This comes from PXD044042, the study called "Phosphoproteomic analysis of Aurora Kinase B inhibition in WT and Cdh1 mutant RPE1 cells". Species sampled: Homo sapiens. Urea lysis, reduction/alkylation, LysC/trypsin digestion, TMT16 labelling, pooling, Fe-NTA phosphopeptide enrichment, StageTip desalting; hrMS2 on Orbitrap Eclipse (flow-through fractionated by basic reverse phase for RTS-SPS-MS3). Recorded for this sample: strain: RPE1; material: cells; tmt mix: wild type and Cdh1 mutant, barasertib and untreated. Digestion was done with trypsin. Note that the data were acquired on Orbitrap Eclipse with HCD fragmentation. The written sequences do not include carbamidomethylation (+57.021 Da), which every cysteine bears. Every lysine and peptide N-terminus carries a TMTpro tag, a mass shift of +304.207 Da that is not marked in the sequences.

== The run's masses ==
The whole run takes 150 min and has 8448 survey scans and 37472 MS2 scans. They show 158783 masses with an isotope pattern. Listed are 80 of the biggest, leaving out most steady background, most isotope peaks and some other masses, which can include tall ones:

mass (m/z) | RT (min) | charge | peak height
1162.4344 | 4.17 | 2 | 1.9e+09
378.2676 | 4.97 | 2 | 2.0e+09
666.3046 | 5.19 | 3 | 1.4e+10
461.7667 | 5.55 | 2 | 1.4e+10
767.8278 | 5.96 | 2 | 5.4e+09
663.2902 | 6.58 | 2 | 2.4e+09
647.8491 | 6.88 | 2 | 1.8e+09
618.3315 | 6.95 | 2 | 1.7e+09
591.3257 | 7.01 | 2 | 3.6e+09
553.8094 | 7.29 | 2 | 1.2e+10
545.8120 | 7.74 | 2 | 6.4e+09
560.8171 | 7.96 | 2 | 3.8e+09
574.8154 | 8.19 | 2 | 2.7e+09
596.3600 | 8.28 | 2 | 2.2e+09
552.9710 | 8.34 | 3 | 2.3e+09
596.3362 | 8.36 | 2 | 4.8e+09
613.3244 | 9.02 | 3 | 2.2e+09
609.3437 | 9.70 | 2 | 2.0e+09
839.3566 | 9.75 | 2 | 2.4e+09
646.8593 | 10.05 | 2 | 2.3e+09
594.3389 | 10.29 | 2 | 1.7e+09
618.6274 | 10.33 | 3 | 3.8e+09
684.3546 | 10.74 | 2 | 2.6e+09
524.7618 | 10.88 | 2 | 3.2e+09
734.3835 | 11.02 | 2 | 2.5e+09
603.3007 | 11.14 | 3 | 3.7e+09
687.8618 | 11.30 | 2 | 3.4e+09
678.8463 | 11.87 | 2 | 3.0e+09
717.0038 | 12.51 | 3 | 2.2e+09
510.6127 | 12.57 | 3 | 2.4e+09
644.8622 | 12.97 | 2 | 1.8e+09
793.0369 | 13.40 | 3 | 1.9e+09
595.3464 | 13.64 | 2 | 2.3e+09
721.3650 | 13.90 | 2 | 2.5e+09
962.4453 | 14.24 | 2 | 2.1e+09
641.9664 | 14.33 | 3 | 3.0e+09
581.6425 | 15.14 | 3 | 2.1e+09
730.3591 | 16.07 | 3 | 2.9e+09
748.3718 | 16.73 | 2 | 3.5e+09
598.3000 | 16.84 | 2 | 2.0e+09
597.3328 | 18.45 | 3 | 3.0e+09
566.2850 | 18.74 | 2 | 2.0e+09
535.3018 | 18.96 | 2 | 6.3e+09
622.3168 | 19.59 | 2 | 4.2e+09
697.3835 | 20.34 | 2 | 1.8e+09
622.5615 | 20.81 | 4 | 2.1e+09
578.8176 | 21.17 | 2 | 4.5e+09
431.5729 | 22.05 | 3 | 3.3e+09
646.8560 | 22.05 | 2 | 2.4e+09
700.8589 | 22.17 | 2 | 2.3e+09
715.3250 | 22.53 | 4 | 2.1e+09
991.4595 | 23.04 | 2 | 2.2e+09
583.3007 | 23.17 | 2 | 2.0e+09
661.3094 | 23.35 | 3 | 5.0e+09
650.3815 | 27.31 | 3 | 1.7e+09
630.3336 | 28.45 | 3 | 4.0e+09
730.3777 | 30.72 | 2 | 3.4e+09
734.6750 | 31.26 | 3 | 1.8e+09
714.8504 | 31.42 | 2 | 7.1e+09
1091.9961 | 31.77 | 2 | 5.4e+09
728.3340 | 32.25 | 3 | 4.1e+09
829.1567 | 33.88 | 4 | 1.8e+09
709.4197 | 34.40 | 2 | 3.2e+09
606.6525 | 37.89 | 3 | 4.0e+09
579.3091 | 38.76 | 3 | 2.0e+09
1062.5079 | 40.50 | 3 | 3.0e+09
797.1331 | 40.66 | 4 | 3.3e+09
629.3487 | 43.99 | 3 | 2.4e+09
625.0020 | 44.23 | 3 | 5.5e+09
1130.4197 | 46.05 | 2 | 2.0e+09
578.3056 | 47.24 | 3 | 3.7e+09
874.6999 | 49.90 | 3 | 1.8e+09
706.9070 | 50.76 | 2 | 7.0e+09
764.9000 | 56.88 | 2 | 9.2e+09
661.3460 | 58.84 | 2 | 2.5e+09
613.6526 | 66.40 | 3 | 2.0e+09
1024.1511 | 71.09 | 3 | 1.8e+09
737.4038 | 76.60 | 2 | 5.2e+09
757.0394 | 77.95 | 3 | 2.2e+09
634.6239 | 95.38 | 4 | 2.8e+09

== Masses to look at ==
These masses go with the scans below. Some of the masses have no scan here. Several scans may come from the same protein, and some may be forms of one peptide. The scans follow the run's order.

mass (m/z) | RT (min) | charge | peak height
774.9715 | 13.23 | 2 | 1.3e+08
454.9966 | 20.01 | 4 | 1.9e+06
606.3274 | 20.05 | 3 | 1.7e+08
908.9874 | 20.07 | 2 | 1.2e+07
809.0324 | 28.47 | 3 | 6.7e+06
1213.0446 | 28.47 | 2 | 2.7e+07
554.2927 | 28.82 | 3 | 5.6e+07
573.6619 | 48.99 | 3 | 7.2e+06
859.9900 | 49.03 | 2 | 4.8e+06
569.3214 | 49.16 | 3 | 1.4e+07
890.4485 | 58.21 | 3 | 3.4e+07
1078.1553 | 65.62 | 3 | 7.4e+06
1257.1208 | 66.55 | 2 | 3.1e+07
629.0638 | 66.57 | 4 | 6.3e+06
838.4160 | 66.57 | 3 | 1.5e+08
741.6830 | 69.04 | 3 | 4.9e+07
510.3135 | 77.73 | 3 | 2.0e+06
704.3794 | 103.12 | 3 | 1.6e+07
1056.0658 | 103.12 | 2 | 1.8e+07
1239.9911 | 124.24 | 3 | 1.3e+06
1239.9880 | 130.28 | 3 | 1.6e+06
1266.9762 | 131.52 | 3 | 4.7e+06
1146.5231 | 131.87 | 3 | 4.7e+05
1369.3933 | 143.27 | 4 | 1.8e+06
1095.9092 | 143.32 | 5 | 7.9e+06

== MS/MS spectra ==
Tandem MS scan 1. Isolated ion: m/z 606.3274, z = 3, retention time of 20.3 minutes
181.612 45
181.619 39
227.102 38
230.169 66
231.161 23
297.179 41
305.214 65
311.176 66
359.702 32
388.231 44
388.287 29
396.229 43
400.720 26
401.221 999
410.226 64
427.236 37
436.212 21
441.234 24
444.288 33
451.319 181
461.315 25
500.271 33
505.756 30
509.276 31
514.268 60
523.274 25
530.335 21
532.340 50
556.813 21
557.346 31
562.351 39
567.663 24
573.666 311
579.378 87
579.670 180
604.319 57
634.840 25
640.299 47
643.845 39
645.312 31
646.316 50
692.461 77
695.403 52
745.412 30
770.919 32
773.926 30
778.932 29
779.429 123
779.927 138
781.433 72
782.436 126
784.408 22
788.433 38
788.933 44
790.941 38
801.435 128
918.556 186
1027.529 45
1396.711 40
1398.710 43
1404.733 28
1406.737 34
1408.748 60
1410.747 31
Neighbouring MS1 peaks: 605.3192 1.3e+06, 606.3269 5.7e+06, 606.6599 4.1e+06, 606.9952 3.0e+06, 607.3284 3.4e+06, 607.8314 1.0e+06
Peak annotations: 451.319 y1 +K | 579.378 y2 +Q | 692.461 y3 +I | 918.556 y5 +PE | 461.315 b1 +R | 231.161 b1++ | 311.176 b2++ +C | 359.702 b3++ +P | 562.351 y2-NH3 | 604.319 b2-NH3 | 801.435 b4-H3PO4 | 401.221 b4-H3PO4++ | 1027.529 b6-H3PO4 | 514.268 b6-H3PO4++ | 634.840 b8-H3PO4++ | 573.666 prec-H3PO4+++ | 227.102 int. PE | 305.214 cleaved tag
Possible peptides:
1. RCPT[Phospho]PEIQK (confident)
From: Ubiquitin carboxyl-terminal hydrolase 8 (USP8, P40818)

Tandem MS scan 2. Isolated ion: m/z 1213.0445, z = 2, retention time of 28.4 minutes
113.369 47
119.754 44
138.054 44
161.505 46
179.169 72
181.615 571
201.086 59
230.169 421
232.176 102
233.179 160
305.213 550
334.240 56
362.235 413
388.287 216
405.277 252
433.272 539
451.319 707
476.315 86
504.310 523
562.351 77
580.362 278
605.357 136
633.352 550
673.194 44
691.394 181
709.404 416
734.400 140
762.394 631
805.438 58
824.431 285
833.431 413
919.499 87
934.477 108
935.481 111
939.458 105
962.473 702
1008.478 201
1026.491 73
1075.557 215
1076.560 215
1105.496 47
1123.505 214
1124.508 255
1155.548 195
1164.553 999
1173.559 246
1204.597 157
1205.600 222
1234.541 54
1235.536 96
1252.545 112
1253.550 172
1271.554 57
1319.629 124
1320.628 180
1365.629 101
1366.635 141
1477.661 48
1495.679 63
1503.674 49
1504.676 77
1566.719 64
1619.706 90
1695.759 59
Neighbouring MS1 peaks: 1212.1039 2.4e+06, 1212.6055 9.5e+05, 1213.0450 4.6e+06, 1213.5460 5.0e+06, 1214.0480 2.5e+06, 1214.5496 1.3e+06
Peak annotations: 451.319 y1 +K | 580.362 y2 +E | 709.404 y3 +E | 824.431 y4 +D | 939.458 y5 +D | 362.235 b1 +G | 433.272 b2 +A | 504.310 b3 +A | 633.352 b4 +E | 762.394 b5 +E | 833.431 b6 +A | 962.473 b7 +E | 1075.557 b8 +L | 1204.597 b9 +E | 1319.629 b10 +D | 562.351 y2-H2O | 691.394 y3-H2O | 1008.478 y6-H3PO4 | 1123.505 y7-H3PO4 | 1252.545 y8-H3PO4 | 1365.629 y9-H3PO4 | 1503.674 b12-H3PO4 | 334.240 a1 | 405.277 a2 | 476.315 a3 | 605.357 a4 | 734.400 a5 | 805.438 a6 | 934.477 a7 | 201.086 int. AE | 305.213 cleaved tag | 935.481 a7 iso1 | 1076.560 b8 iso1 | 1124.508 y7-H3PO4 iso1 | 1205.600 b9 iso1 | 1253.550 y8-H3PO4 iso1 | 1320.628 b10 iso1 | 1366.635 y9-H3PO4 iso1 | 1504.676 b12-H3PO4 iso1
Possible peptides:
1. GAAEEAELEDS[Phospho]DDEEK (confident)
From: Tuftelin-interacting protein 11 (TFIP11, Q9UBB9)

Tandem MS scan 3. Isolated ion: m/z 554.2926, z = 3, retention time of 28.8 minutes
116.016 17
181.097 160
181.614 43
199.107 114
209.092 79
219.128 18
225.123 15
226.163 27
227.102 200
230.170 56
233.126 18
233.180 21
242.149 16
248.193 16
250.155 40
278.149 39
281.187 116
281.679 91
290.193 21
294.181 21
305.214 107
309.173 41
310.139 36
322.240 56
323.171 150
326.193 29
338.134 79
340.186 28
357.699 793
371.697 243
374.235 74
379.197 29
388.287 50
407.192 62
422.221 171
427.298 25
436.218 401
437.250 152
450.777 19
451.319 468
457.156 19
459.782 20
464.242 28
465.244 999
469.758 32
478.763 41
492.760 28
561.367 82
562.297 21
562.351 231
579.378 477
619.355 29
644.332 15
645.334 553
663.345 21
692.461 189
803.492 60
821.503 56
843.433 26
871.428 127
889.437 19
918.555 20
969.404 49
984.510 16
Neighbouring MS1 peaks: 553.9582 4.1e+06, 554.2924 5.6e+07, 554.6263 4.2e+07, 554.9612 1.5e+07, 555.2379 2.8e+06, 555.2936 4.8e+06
Relative to scan 1, this peptide measures about 156.10 Da lighter. Shared peaks include that scan's y1, y2, y3 and y5.
Peak annotations: 451.319 y1 +K | 226.163 y1++ | 579.378 y2 +Q | 290.193 y2++ | 692.461 y3 +I | 821.503 y4 +E | 918.555 y5 +P | 459.782 y5++ | 465.244 b1 +C | 562.297 b2 +P | 969.404 b5 +T[Phospho]PE | 561.367 y2-H2O | 562.351 y2-NH3 | 281.679 y2-NH3++ | 803.492 y4-H2O | 450.777 y5-H2O++ | 645.334 b3-H3PO4 | 871.428 b5-H3PO4 | 984.510 b6-H3PO4 | 437.250 a1 | 199.107 int. PE-CO | 209.092 int. PE-H2O | 227.102 int. PE | 242.149 int. IQ | 340.186 int. PEI | 305.214 cleaved tag
Possible peptides:
1. CPT[Phospho]PEIQK (confident)
From: Ubiquitin carboxyl-terminal hydrolase 8 (USP8, P40818)

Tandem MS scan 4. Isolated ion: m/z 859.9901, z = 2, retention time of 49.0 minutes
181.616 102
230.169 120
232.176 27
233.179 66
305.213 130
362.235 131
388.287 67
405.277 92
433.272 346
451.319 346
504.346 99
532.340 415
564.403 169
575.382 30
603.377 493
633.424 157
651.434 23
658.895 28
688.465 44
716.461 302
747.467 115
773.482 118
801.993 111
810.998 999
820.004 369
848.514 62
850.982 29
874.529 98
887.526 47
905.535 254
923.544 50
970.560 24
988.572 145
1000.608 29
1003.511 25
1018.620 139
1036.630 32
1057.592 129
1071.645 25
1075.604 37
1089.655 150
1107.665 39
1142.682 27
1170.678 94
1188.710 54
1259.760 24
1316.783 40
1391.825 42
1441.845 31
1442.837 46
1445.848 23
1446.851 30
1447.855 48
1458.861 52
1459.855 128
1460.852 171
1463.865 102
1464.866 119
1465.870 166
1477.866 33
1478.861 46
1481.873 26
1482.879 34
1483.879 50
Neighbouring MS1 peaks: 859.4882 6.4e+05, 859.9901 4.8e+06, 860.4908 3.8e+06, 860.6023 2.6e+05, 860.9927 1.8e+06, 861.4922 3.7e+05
Peak annotations: 451.319 y1 +K | 564.403 y2 +L | 1003.511 y6 | 362.235 b1 +G | 433.272 b2 +A | 532.340 b3 +V | 603.377 b4 +A | 716.461 b5 +L | 773.482 b6 +G | 874.529 b7 +T | 988.572 b8 +N | 633.424 y3-H3PO4 | 747.467 y4-H3PO4 | 848.514 y5-H3PO4 | 905.535 y6-H3PO4 | 1018.620 y7-H3PO4 | 1089.655 y8-H3PO4 | 1259.760 y10-H3PO4 | 970.560 b8-H2O | 1057.592 b9-H3PO4 | 1170.678 b10-H3PO4 | 405.277 a2 | 504.346 a3 | 575.382 a4 | 688.465 a5 | 810.998 prec-H3PO4++ | 850.982 prec-H2O++ | 305.213 cleaved tag
Possible peptides:
1. GAVALGTNS[Phospho]LK (confident)
From: Nck-associated protein 5-like (NCKAP5L, Q9HCH0)

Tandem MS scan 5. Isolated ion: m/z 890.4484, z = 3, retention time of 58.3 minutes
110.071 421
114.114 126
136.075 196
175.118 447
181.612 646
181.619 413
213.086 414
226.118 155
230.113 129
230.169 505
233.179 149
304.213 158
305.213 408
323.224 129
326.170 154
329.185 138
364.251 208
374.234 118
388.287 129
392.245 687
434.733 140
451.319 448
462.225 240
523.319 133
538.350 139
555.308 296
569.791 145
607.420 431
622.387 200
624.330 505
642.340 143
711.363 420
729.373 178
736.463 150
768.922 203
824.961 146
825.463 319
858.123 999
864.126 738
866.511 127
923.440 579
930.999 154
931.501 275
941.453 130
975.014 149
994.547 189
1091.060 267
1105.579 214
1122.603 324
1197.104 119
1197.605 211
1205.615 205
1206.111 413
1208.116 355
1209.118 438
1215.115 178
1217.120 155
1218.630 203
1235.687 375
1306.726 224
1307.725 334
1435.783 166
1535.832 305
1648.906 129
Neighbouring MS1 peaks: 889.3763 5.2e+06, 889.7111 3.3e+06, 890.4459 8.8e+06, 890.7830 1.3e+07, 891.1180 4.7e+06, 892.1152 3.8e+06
Peak annotations: 175.118 y1 +R | 607.420 y2 +K | 304.213 y2++ | 736.463 y3 +E | 994.547 y5 +EE | 1122.603 y6 +Q | 1235.687 y7 +I | 1306.726 y8 +A | 1535.832 y10 +TQ | 1648.906 y11 +I | 824.961 y11++ | 930.999 y13++ +PD | 392.245 b1 +S | 555.308 b2 +Y | 642.340 b3 +S | 1105.579 y6-NH3 | 624.330 b3-H2O | 711.363 b4-H3PO4 | 923.440 b6-H3PO4 | 364.251 a1 | 326.170 int. PDI | 136.075 Imm-Y | 305.213 cleaved tag | 931.501 y13++ iso1 | 1307.725 y8 iso1
Possible peptides:
1. SYSS[Phospho]PDITQAIQEEEKR (fairly confident)
From: Ubiquitin carboxyl-terminal hydrolase 8 (USP8, P40818)

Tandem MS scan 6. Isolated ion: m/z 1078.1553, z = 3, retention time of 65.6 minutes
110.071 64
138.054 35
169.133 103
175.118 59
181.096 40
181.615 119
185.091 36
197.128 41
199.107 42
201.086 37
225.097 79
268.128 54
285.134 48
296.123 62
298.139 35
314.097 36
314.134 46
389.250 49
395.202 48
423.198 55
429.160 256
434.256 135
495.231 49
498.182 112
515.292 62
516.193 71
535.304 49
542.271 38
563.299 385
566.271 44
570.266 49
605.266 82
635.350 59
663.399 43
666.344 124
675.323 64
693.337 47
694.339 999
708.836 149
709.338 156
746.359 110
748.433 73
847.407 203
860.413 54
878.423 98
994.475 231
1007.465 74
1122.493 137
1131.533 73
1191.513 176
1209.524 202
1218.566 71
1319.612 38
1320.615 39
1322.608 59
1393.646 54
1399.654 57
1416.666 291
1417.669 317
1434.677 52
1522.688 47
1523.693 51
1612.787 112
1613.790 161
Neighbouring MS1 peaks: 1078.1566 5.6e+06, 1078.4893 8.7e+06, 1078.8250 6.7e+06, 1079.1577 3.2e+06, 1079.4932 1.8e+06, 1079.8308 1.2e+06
Peak annotations: 175.118 y1 +R | 389.250 y3 +LT | 434.256 b1 +E | 563.299 b2 +E | 694.339 b3 +M | 878.423 b5 +PS | 1007.465 b6 +E | 1122.493 b7 +D | 1209.524 b8 +S | 1322.608 b9 +L | 1393.646 b10 +A | 1522.688 b11 +E | 515.292 y5-H3PO4 | 675.323 y6-H3PO4 | 746.359 y7-H3PO4 | 847.407 y8-H3PO4 | 994.475 y9-H3PO4 | 1131.533 y10-H3PO4 | 566.271 y10-H3PO4++ | 1218.566 y11-H3PO4 | 1319.612 y12-H3PO4 | 1416.666 y13-H3PO4 | 708.836 y13-H3PO4++ | 1612.787 y15-H3PO4 | 860.413 b5-H2O | 1191.513 b8-H2O | 535.304 a2 | 666.344 a3 | 169.133 int. PV-CO | 181.096 int. PT-H2O | 185.091 int. PS | 197.128 int. PV | 199.107 int. PT | 201.086 int. AE | 225.097 int. SH | 285.134 int. HF | 296.123 int. PSE-H2O | 298.139 int. AEP | 314.134 int. PSE | 423.198 int. PTSH | 429.160 int. PSED | 516.193 int. PSEDS | 570.266 int. PTSHF | 110.071 Imm-H | 709.338 y13-H3PO4++ iso1 | 1320.615 y12-H3PO4 iso1 | 1417.669 y13-H3PO4 iso1 | 1523.693 b11 iso1 | 1613.790 y15-H3PO4 iso1
Possible peptides:
1. EEMPSEDSLAEPVPTSHFTACGS[Phospho]LTR (fairly confident)
From: Nck-associated protein 5-like (NCKAP5L, Q9HCH0)

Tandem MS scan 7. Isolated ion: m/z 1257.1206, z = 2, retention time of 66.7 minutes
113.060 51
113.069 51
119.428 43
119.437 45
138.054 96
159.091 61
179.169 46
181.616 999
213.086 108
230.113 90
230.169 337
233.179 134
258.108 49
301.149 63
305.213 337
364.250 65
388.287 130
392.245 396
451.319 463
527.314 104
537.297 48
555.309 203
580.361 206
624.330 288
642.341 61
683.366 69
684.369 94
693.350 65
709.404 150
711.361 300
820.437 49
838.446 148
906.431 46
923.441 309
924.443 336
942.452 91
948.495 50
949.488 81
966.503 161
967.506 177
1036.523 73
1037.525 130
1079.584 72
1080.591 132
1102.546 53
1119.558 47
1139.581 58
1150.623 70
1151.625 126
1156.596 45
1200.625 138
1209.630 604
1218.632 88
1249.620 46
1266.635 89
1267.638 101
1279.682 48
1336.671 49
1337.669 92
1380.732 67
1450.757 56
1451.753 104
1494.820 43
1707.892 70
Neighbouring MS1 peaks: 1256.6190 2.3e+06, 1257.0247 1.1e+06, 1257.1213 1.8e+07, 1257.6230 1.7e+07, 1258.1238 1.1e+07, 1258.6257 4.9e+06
Against scan 5, this peptide measures about 156.10 Da lighter. The peaks in common include that scan's b1, b2 and b3. Moved by the same mass: scan 5's y2 to 451.319 (y1 here), y3 to 580.361 (y2 here), y5 to 838.446 (y4 here), y6 to 966.503 (y5 here), y7 to 1079.584 (y6 here).
Peak annotations: 451.319 y1 +K | 580.361 y2 +E | 709.404 y3 +E | 838.446 y4 +E | 966.503 y5 +Q | 1079.584 y6 +I | 1150.623 y7 +A | 392.245 b1 +S | 555.309 b2 +Y | 642.341 b3 +S | 820.437 y4-H2O | 948.495 y5-H2O | 537.297 b2-H2O | 624.330 b3-H2O | 711.361 b4-H3PO4 | 923.441 b6-H3PO4 | 1036.523 b7-H3PO4 | 1336.671 b10-H3PO4 | 364.250 a1 | 527.314 a2 | 301.149 int. TQA | 305.213 cleaved tag | 924.443 b6-H3PO4 iso1 | 967.506 y5 iso1
Possible peptides:
1. SYSS[Phospho]PDITQAIQEEEK (fairly confident)
From: Ubiquitin carboxyl-terminal hydrolase 8 (USP8, P40818)

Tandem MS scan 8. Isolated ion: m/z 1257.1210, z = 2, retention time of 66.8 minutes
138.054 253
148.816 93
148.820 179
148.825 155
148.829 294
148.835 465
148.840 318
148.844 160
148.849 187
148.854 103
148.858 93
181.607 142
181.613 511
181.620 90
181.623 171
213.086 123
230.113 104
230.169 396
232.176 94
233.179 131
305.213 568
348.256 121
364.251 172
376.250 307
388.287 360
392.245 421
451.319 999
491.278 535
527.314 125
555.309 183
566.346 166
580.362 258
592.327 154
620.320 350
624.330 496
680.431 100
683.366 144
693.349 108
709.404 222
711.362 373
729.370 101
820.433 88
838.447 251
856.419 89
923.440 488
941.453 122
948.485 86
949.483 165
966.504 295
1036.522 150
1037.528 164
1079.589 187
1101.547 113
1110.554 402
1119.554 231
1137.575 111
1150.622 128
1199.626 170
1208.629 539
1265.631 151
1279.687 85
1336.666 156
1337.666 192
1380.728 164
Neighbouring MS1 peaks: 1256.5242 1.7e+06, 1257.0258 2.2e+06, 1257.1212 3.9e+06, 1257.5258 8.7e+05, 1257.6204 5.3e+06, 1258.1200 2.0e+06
Peak annotations: 451.319 y1 +K | 580.362 y2 +E | 709.404 y3 +E | 838.447 y4 +E | 966.504 y5 +Q | 1079.589 y6 +I | 1150.622 y7 +A | 392.245 b1 +S | 555.309 b2 +Y | 820.433 y4-H2O | 948.485 y5-H2O | 949.483 y5-NH3 | 624.330 b3-H3PO4 | 711.362 b4-H3PO4 | 923.440 b6-H3PO4 | 1036.522 b7-H3PO4 | 1137.575 b8-H3PO4 | 1265.631 b9-H3PO4 | 1336.666 b10-H3PO4 | 364.251 a1 | 527.314 a2 | 305.213 cleaved tag | 1037.528 b7-H3PO4 iso1 | 1337.666 b10-H3PO4 iso1
Possible peptides:
1. SYS[Phospho]SPDITQAIQEEEK (tentative)
2. SYSS[Phospho]PDITQAIQEEEK (tentative)
3. SYSSPDIT[Phospho]QAIQEEEK (doubtful)
From: Ubiquitin carboxyl-terminal hydrolase 8 (USP8, P40818)

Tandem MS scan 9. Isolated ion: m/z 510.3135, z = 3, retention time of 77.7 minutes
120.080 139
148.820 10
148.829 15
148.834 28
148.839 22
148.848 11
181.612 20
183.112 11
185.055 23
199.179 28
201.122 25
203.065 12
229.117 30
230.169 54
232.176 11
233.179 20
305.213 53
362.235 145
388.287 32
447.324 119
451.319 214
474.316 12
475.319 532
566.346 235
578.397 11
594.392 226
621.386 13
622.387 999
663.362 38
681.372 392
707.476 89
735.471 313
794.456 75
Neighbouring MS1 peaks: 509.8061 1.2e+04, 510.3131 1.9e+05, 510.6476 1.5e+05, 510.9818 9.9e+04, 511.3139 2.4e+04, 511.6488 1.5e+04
Peak annotations: 451.319 y1 +K | 566.346 y2 +D | 681.372 y3 +D | 794.456 y4 +I | 362.235 b1 +G | 475.319 b2 +L | 622.387 b3 +F | 735.471 b4 +I | 663.362 y3-H2O | 447.324 a2 | 594.392 a3 | 707.476 a4 | 201.122 int. ID-CO | 229.117 int. ID | 120.080 Imm-F | 305.213 cleaved tag
Possible peptides:
1. GLFIIDDK (confident)
From: Peroxiredoxin-1 (PRDX1, Q06830) (or a close relative)

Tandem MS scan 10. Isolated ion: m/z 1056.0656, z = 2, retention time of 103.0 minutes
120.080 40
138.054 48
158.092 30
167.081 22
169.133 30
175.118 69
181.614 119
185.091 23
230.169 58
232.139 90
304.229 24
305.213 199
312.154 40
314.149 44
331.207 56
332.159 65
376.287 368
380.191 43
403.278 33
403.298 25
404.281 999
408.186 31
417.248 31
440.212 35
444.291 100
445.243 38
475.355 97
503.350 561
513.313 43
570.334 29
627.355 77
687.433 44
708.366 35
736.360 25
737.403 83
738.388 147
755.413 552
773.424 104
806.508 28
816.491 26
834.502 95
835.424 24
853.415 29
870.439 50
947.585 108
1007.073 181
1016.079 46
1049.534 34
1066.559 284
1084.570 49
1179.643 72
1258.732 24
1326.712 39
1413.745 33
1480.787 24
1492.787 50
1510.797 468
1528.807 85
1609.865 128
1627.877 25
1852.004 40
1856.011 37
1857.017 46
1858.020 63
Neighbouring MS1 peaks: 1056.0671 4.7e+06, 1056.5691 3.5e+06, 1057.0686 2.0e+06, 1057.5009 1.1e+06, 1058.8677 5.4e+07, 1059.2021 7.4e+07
Peak annotations: 175.118 y1 +R | 232.139 y2 +G | 331.207 y3 +V | 444.291 y4 +L | 404.281 b1 +V | 503.350 b2 +V | 687.433 b4 +PS | 834.502 b5 +F | 947.585 b6 +L | 1258.732 b9 +PVD | 158.092 y1-NH3 | 513.313 y5-H3PO4 | 570.334 y6-H3PO4 | 627.355 y7-H3PO4 | 755.413 y8-H3PO4 | 870.439 y9-H3PO4 | 1066.559 y11-H3PO4 | 1179.643 y12-H3PO4 | 1326.712 y13-H3PO4 | 1413.745 y14-H3PO4 | 1510.797 y15-H3PO4 | 1609.865 y16-H3PO4 | 816.491 b5-H2O | 376.287 a1 | 475.355 a2 | 806.508 a5 | 1007.073 prec-H3PO4++ | 167.081 int. PS-H2O | 185.091 int. PS | 312.154 int. PVD | 314.149 int. PSF-H2O | 332.159 int. PSF | 440.212 int. PVDQ | 445.243 int. PSFL | 120.080 Imm-F | 305.213 cleaved tag
Possible peptides:
1. VVPSFLPVDQGGS[Phospho]LVGR (confident)
From: Desmoglein-2 (DSG2, Q14126)

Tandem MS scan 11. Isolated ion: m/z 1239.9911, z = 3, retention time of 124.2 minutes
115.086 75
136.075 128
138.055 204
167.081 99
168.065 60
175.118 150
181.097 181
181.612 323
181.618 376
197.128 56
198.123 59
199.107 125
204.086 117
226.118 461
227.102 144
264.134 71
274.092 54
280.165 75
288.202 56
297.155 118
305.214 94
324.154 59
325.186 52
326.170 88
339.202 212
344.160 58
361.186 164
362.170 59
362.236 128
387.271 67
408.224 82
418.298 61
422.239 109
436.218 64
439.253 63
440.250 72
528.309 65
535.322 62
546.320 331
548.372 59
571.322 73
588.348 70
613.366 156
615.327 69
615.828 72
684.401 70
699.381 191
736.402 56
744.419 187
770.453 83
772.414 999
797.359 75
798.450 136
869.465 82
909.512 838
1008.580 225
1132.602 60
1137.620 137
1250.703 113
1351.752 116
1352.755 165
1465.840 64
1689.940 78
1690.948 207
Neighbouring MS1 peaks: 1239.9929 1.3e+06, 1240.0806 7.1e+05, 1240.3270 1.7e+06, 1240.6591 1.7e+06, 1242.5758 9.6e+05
Peak annotations: 175.118 y1 +R | 288.202 y2 +L | 387.271 y3 +V | 613.366 y5 +PE | 684.401 y6 +A | 909.512 y8 +PQ | 1008.580 y9 +V | 1137.620 y10 +E | 1250.703 y11 +L | 1351.752 y12 +T | 1689.940 y15 +PQL | 362.236 b1 +G | 546.320 b3 +PS | 772.414 b5 +PE | 869.465 b6 +P | 528.309 b3-H2O | 1132.602 b9-H3PO4 | 744.419 a5 | 181.097 int. PT-H2O | 197.128 int. VP | 198.123 int. PQ-CO | 199.107 int. PT | 226.118 int. PQ | 227.102 int. PE | 297.155 int. PQA | 324.154 int. PEP | 325.186 int. QVP | 326.170 int. EVP | 339.202 int. PLQ | 344.160 int. PTY-H2O | 362.170 int. PTY | 439.253 int. LEVP | 440.250 int. PQLT | 535.322 int. PLQVP | 136.075 Imm-Y | 305.214 cleaved tag | 1352.755 y12 iso1
Possible peptides:
1. GPSPEPPPS[Phospho]PLQVPTYPQLTLEVPQAPEVLR (confident)
From: Nck-associated protein 5-like (NCKAP5L, Q9HCH0)

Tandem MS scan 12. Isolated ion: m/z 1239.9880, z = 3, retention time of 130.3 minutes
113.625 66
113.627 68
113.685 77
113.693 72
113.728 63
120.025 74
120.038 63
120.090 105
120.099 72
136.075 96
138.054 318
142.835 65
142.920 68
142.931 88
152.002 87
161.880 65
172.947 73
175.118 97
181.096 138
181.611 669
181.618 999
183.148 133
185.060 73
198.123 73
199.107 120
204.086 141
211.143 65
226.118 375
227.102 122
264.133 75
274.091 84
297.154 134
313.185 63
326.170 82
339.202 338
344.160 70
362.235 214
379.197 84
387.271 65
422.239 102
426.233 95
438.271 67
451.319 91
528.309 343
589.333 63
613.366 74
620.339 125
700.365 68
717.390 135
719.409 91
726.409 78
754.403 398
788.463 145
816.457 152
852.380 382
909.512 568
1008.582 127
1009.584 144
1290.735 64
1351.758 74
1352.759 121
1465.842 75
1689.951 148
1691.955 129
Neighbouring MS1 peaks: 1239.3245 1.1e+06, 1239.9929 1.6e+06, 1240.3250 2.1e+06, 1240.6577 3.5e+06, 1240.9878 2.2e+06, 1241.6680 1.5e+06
Same precursor as scan 11, but 6 min later. A modification may sit on another residue here, which would move the fragments between the two sites. Recurring here: scan 11's b1, y1, y3, y5, y8, y9, y12 and y15.
Peak annotations: 175.118 y1 +R | 387.271 y3 +VL | 613.366 y5 +PE | 909.512 y8 +PQA | 1008.582 y9 +V | 1351.758 y12 +TLE | 1689.951 y15 +PQL | 362.235 b1 +G | 852.380 b5 | 528.309 b3-H3PO4 | 754.403 b5-H3PO4 | 297.154 int. PQA | 326.170 int. EVP | 339.202 int. PLQ | 379.197 int. PPPS | 426.233 int. SPLQ | 438.271 int. PLQV | 589.333 int. PPPSPL | 620.339 int. PPSPLQ | 700.365 int. PTYPQL | 136.075 Imm-Y | 1009.584 y9 iso1 | 1352.759 y12 iso1
Possible peptides:
1. GPS[Phospho]PEPPPSPLQVPTYPQLTLEVPQAPEVLR (fairly confident)
From: Nck-associated protein 5-like (NCKAP5L, Q9HCH0)

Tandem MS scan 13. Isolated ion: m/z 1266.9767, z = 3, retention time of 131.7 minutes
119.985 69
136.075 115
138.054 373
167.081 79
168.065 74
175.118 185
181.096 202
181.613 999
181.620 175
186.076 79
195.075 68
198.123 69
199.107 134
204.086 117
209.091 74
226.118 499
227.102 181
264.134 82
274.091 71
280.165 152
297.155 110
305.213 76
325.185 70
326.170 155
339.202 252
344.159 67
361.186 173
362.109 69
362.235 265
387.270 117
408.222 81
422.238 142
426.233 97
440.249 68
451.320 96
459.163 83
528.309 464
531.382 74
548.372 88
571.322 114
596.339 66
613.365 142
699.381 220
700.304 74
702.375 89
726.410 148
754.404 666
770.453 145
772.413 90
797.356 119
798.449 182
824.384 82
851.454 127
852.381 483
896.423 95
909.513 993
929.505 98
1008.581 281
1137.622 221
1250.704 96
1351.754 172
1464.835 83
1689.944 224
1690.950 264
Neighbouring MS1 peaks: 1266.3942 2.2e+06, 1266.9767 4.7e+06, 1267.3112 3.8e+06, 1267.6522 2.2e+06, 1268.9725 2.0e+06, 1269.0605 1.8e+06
Peak annotations: 175.118 y1 +R | 387.270 y3 +VL | 613.365 y5 +PE | 909.513 y8 +PQA | 1008.581 y9 +V | 1137.622 y10 +E | 1250.704 y11 +L | 1351.754 y12 +T | 1464.835 y13 +L | 1689.944 y15 +PQ | 362.235 b1 +G | 852.381 b5 | 596.339 y5-NH3 | 528.309 b3-H3PO4 | 754.404 b5-H3PO4 | 851.454 b6-H3PO4 | 824.384 a5 | 181.096 int. PT-H2O | 198.123 int. PQ-CO | 199.107 int. PT | 209.091 int. PE-H2O | 226.118 int. PQ | 227.102 int. PE | 297.155 int. PQA | 325.185 int. QVP | 326.170 int. EVP | 339.202 int. PLQ | 362.109 int. PS[Phospho]P | 426.233 int. QVPT | 440.249 int. PQLT | 459.163 int. PPPS[Phospho] | 700.304 int. PPS[Phospho]PLQ | 136.075 Imm-Y | 305.213 cleaved tag | 1690.950 y15 iso1
Possible peptides:
1. GPS[Phospho]PEPPPS[Phospho]PLQVPTYPQLTLEVPQAPEVLR picked at isotope +1 (leaning)
2. GPS[Phospho]PEPPPSPLQVPT[Phospho]YPQLTLEVPQAPEVLR picked at isotope +1 (doubtful)
From: Nck-associated protein 5-like (NCKAP5L, Q9HCH0)

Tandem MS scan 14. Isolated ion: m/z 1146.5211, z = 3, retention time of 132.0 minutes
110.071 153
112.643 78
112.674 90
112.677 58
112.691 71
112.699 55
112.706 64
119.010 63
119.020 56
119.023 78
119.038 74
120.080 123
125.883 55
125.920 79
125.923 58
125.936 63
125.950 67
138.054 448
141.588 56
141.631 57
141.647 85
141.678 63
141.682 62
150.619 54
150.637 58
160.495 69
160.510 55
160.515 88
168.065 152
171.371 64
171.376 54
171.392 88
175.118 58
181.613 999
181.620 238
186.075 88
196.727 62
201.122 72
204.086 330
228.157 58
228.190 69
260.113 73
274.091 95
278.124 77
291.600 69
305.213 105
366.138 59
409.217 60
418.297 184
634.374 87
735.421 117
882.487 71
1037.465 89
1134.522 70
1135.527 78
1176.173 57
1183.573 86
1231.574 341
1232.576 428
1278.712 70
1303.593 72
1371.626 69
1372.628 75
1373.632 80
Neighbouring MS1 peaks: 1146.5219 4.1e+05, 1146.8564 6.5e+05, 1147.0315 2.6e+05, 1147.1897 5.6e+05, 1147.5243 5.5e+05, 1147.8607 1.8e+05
Peak annotations: 175.118 y1 +R | 409.217 y3 +SF | 1037.465 y8 | 1134.522 y9 +P | 1231.574 y10 +P | 418.297 b1 +I | 634.374 b3 +SE | 735.421 b4 +T | 882.487 b5 +F | 1183.573 b8 +GED | 1371.626 y12-H3PO4 | 110.071 Imm-H | 120.080 Imm-F | 305.213 cleaved tag | 1135.527 y9 iso1 | 1232.576 y10 iso1 | 1372.628 y12-H3PO4 iso1 | 1373.632 y12-H3PO4 iso2
Possible peptides:
1. ISETFGEDLDCFLHAS[Phospho]PPPCIEESFR (fairly confident)
From: Krueppel-like factor 7 (KLF7, O75840)

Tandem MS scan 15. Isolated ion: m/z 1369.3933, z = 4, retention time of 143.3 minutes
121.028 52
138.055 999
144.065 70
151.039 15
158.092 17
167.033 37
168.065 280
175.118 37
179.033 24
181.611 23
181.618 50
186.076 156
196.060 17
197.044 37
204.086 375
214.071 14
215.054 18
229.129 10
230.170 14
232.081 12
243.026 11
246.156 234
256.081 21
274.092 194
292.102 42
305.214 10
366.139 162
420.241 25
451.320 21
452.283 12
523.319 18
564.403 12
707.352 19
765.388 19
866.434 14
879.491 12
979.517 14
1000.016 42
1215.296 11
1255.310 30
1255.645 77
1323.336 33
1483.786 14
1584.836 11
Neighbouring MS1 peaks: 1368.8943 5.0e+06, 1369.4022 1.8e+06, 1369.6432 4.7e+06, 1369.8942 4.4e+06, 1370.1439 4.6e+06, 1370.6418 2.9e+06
Peak annotations: no ion series assigned
Possible peptides: not identified

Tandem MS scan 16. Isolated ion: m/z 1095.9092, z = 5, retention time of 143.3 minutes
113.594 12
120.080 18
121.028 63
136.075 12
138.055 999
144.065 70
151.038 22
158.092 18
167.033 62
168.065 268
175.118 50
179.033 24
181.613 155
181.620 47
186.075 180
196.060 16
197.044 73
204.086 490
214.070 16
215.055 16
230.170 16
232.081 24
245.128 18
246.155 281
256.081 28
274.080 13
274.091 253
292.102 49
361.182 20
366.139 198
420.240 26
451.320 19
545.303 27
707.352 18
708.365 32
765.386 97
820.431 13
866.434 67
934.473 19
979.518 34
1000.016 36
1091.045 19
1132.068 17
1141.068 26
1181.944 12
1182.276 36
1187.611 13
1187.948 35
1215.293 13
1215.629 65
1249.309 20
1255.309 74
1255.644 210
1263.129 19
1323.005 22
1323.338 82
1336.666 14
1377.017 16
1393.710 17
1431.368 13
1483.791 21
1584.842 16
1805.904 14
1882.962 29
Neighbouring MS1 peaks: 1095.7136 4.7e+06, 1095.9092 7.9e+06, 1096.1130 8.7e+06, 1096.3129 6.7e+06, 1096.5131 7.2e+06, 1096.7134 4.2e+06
Peak annotations: 175.118 y1 +R | 246.155 y2 +A | 361.182 y3 +D | 545.303 y5 +AL | 708.365 y6 +Y | 765.386 y7 +G | 866.434 y8 +T | 979.518 y9 +L | 1483.791 y13 | 1584.842 y14 +T | 1000.016 y17++ +REE | 420.240 b1 +D | 707.352 b4 +TGE | 820.431 b5 +L | 934.473 b6 +N | 158.092 y1-NH3 | 1255.644 y22-H2O++ | 138.055 ox HexNAc fragment | 144.065 ox HexNAc fragment | 168.065 ox HexNAc-2H2O | 186.075 ox HexNAc-H2O | 204.086 ox HexNAc | 274.091 ox NeuAc-H2O | 292.102 ox NeuAc | 366.139 ox HexHexNAc | 1187.611 Y0+++ | 1255.309 Y1+++ | 1323.005 Y2+++ | 1377.017 Y3+++ | 245.128 int. PF | 120.080 Imm-F | 136.075 Imm-Y | 1187.948 Y0+++ iso1 | 1323.338 Y2+++ iso1
Possible peptides:
1. DTGELN[Glycan:HexNAc4Hex5NeuAc1]VTSILDREETPFFLLTGYALDAR picked at isotope +1 (fairly confident)
From: Desmoglein-2 (DSG2, Q14126)

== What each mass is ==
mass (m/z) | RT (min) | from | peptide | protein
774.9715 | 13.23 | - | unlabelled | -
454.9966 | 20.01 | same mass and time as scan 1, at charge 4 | RCPT[Phospho]PEIQK | USP8
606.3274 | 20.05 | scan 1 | RCPT[Phospho]PEIQK | USP8
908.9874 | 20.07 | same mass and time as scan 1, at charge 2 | RCPT[Phospho]PEIQK | USP8
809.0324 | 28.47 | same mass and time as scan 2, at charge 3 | GAAEEAELEDS[Phospho]DDEEK | TFIP11
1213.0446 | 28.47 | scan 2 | GAAEEAELEDS[Phospho]DDEEK | TFIP11
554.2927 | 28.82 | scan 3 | CPT[Phospho]PEIQK | USP8
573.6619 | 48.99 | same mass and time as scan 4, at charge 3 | GAVALGTNS[Phospho]LK | NCKAP5L
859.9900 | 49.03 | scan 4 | GAVALGTNS[Phospho]LK | NCKAP5L
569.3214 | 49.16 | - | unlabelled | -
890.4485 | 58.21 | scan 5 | SYSS[Phospho]PDITQAIQEEEKR | USP8
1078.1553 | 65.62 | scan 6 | EEMPSEDSLAEPVPTSHFTACGS[Phospho]LTR | NCKAP5L
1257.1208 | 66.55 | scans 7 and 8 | SYSS[Phospho]PDITQAIQEEEK | USP8
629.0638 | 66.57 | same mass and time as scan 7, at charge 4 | SYSS[Phospho]PDITQAIQEEEK | USP8
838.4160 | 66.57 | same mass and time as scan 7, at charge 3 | SYSS[Phospho]PDITQAIQEEEK | USP8
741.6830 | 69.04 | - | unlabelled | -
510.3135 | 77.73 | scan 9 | GLFIIDDK | PRDX1 (or a close relative)
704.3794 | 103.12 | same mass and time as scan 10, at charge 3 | VVPSFLPVDQGGS[Phospho]LVGR | DSG2
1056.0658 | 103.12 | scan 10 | VVPSFLPVDQGGS[Phospho]LVGR | DSG2
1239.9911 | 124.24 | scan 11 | GPSPEPPPS[Phospho]PLQVPTYPQLTLEVPQAPEVLR | NCKAP5L
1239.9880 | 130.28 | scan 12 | GPS[Phospho]PEPPPSPLQVPTYPQLTLEVPQAPEVLR | NCKAP5L
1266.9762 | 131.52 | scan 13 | GPS[Phospho]PEPPPS[Phospho]PLQVPTYPQLTLEVPQAPEVLR picked at isotope +1 (site uncertain) | NCKAP5L
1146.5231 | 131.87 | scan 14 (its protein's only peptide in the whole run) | ISETFGEDLDCFLHAS[Phospho]PPPCIEESFR | KLF7 (rests on one peptide)
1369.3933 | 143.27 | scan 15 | unlabelled | -
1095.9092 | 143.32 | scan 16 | DTGELN[Glycan:HexNAc4Hex5NeuAc1]VTSILDREETPFFLLTGYALDAR picked at isotope +1 | DSG2

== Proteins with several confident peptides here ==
- Scans 1, 3, 5, 7 and 8: 4 peptides of Ubiquitin carboxyl-terminal hydrolase 8 (USP8, P40818). These scans cover residues 574-582 and 716-732 of its 1118 residues.
- Scans 4, 6, 11, 12 and 13: 3 peptides of Nck-associated protein 5-like (NCKAP5L, Q9HCH0). These scans cover residues 569-599, 727-737 and 1095-1120 of its 1334 residues.
- Scans 10 and 16: 2 peptides of Desmoglein-2 (DSG2, Q14126). These scans cover residues 107-135 and 668-684 of its 1118 residues.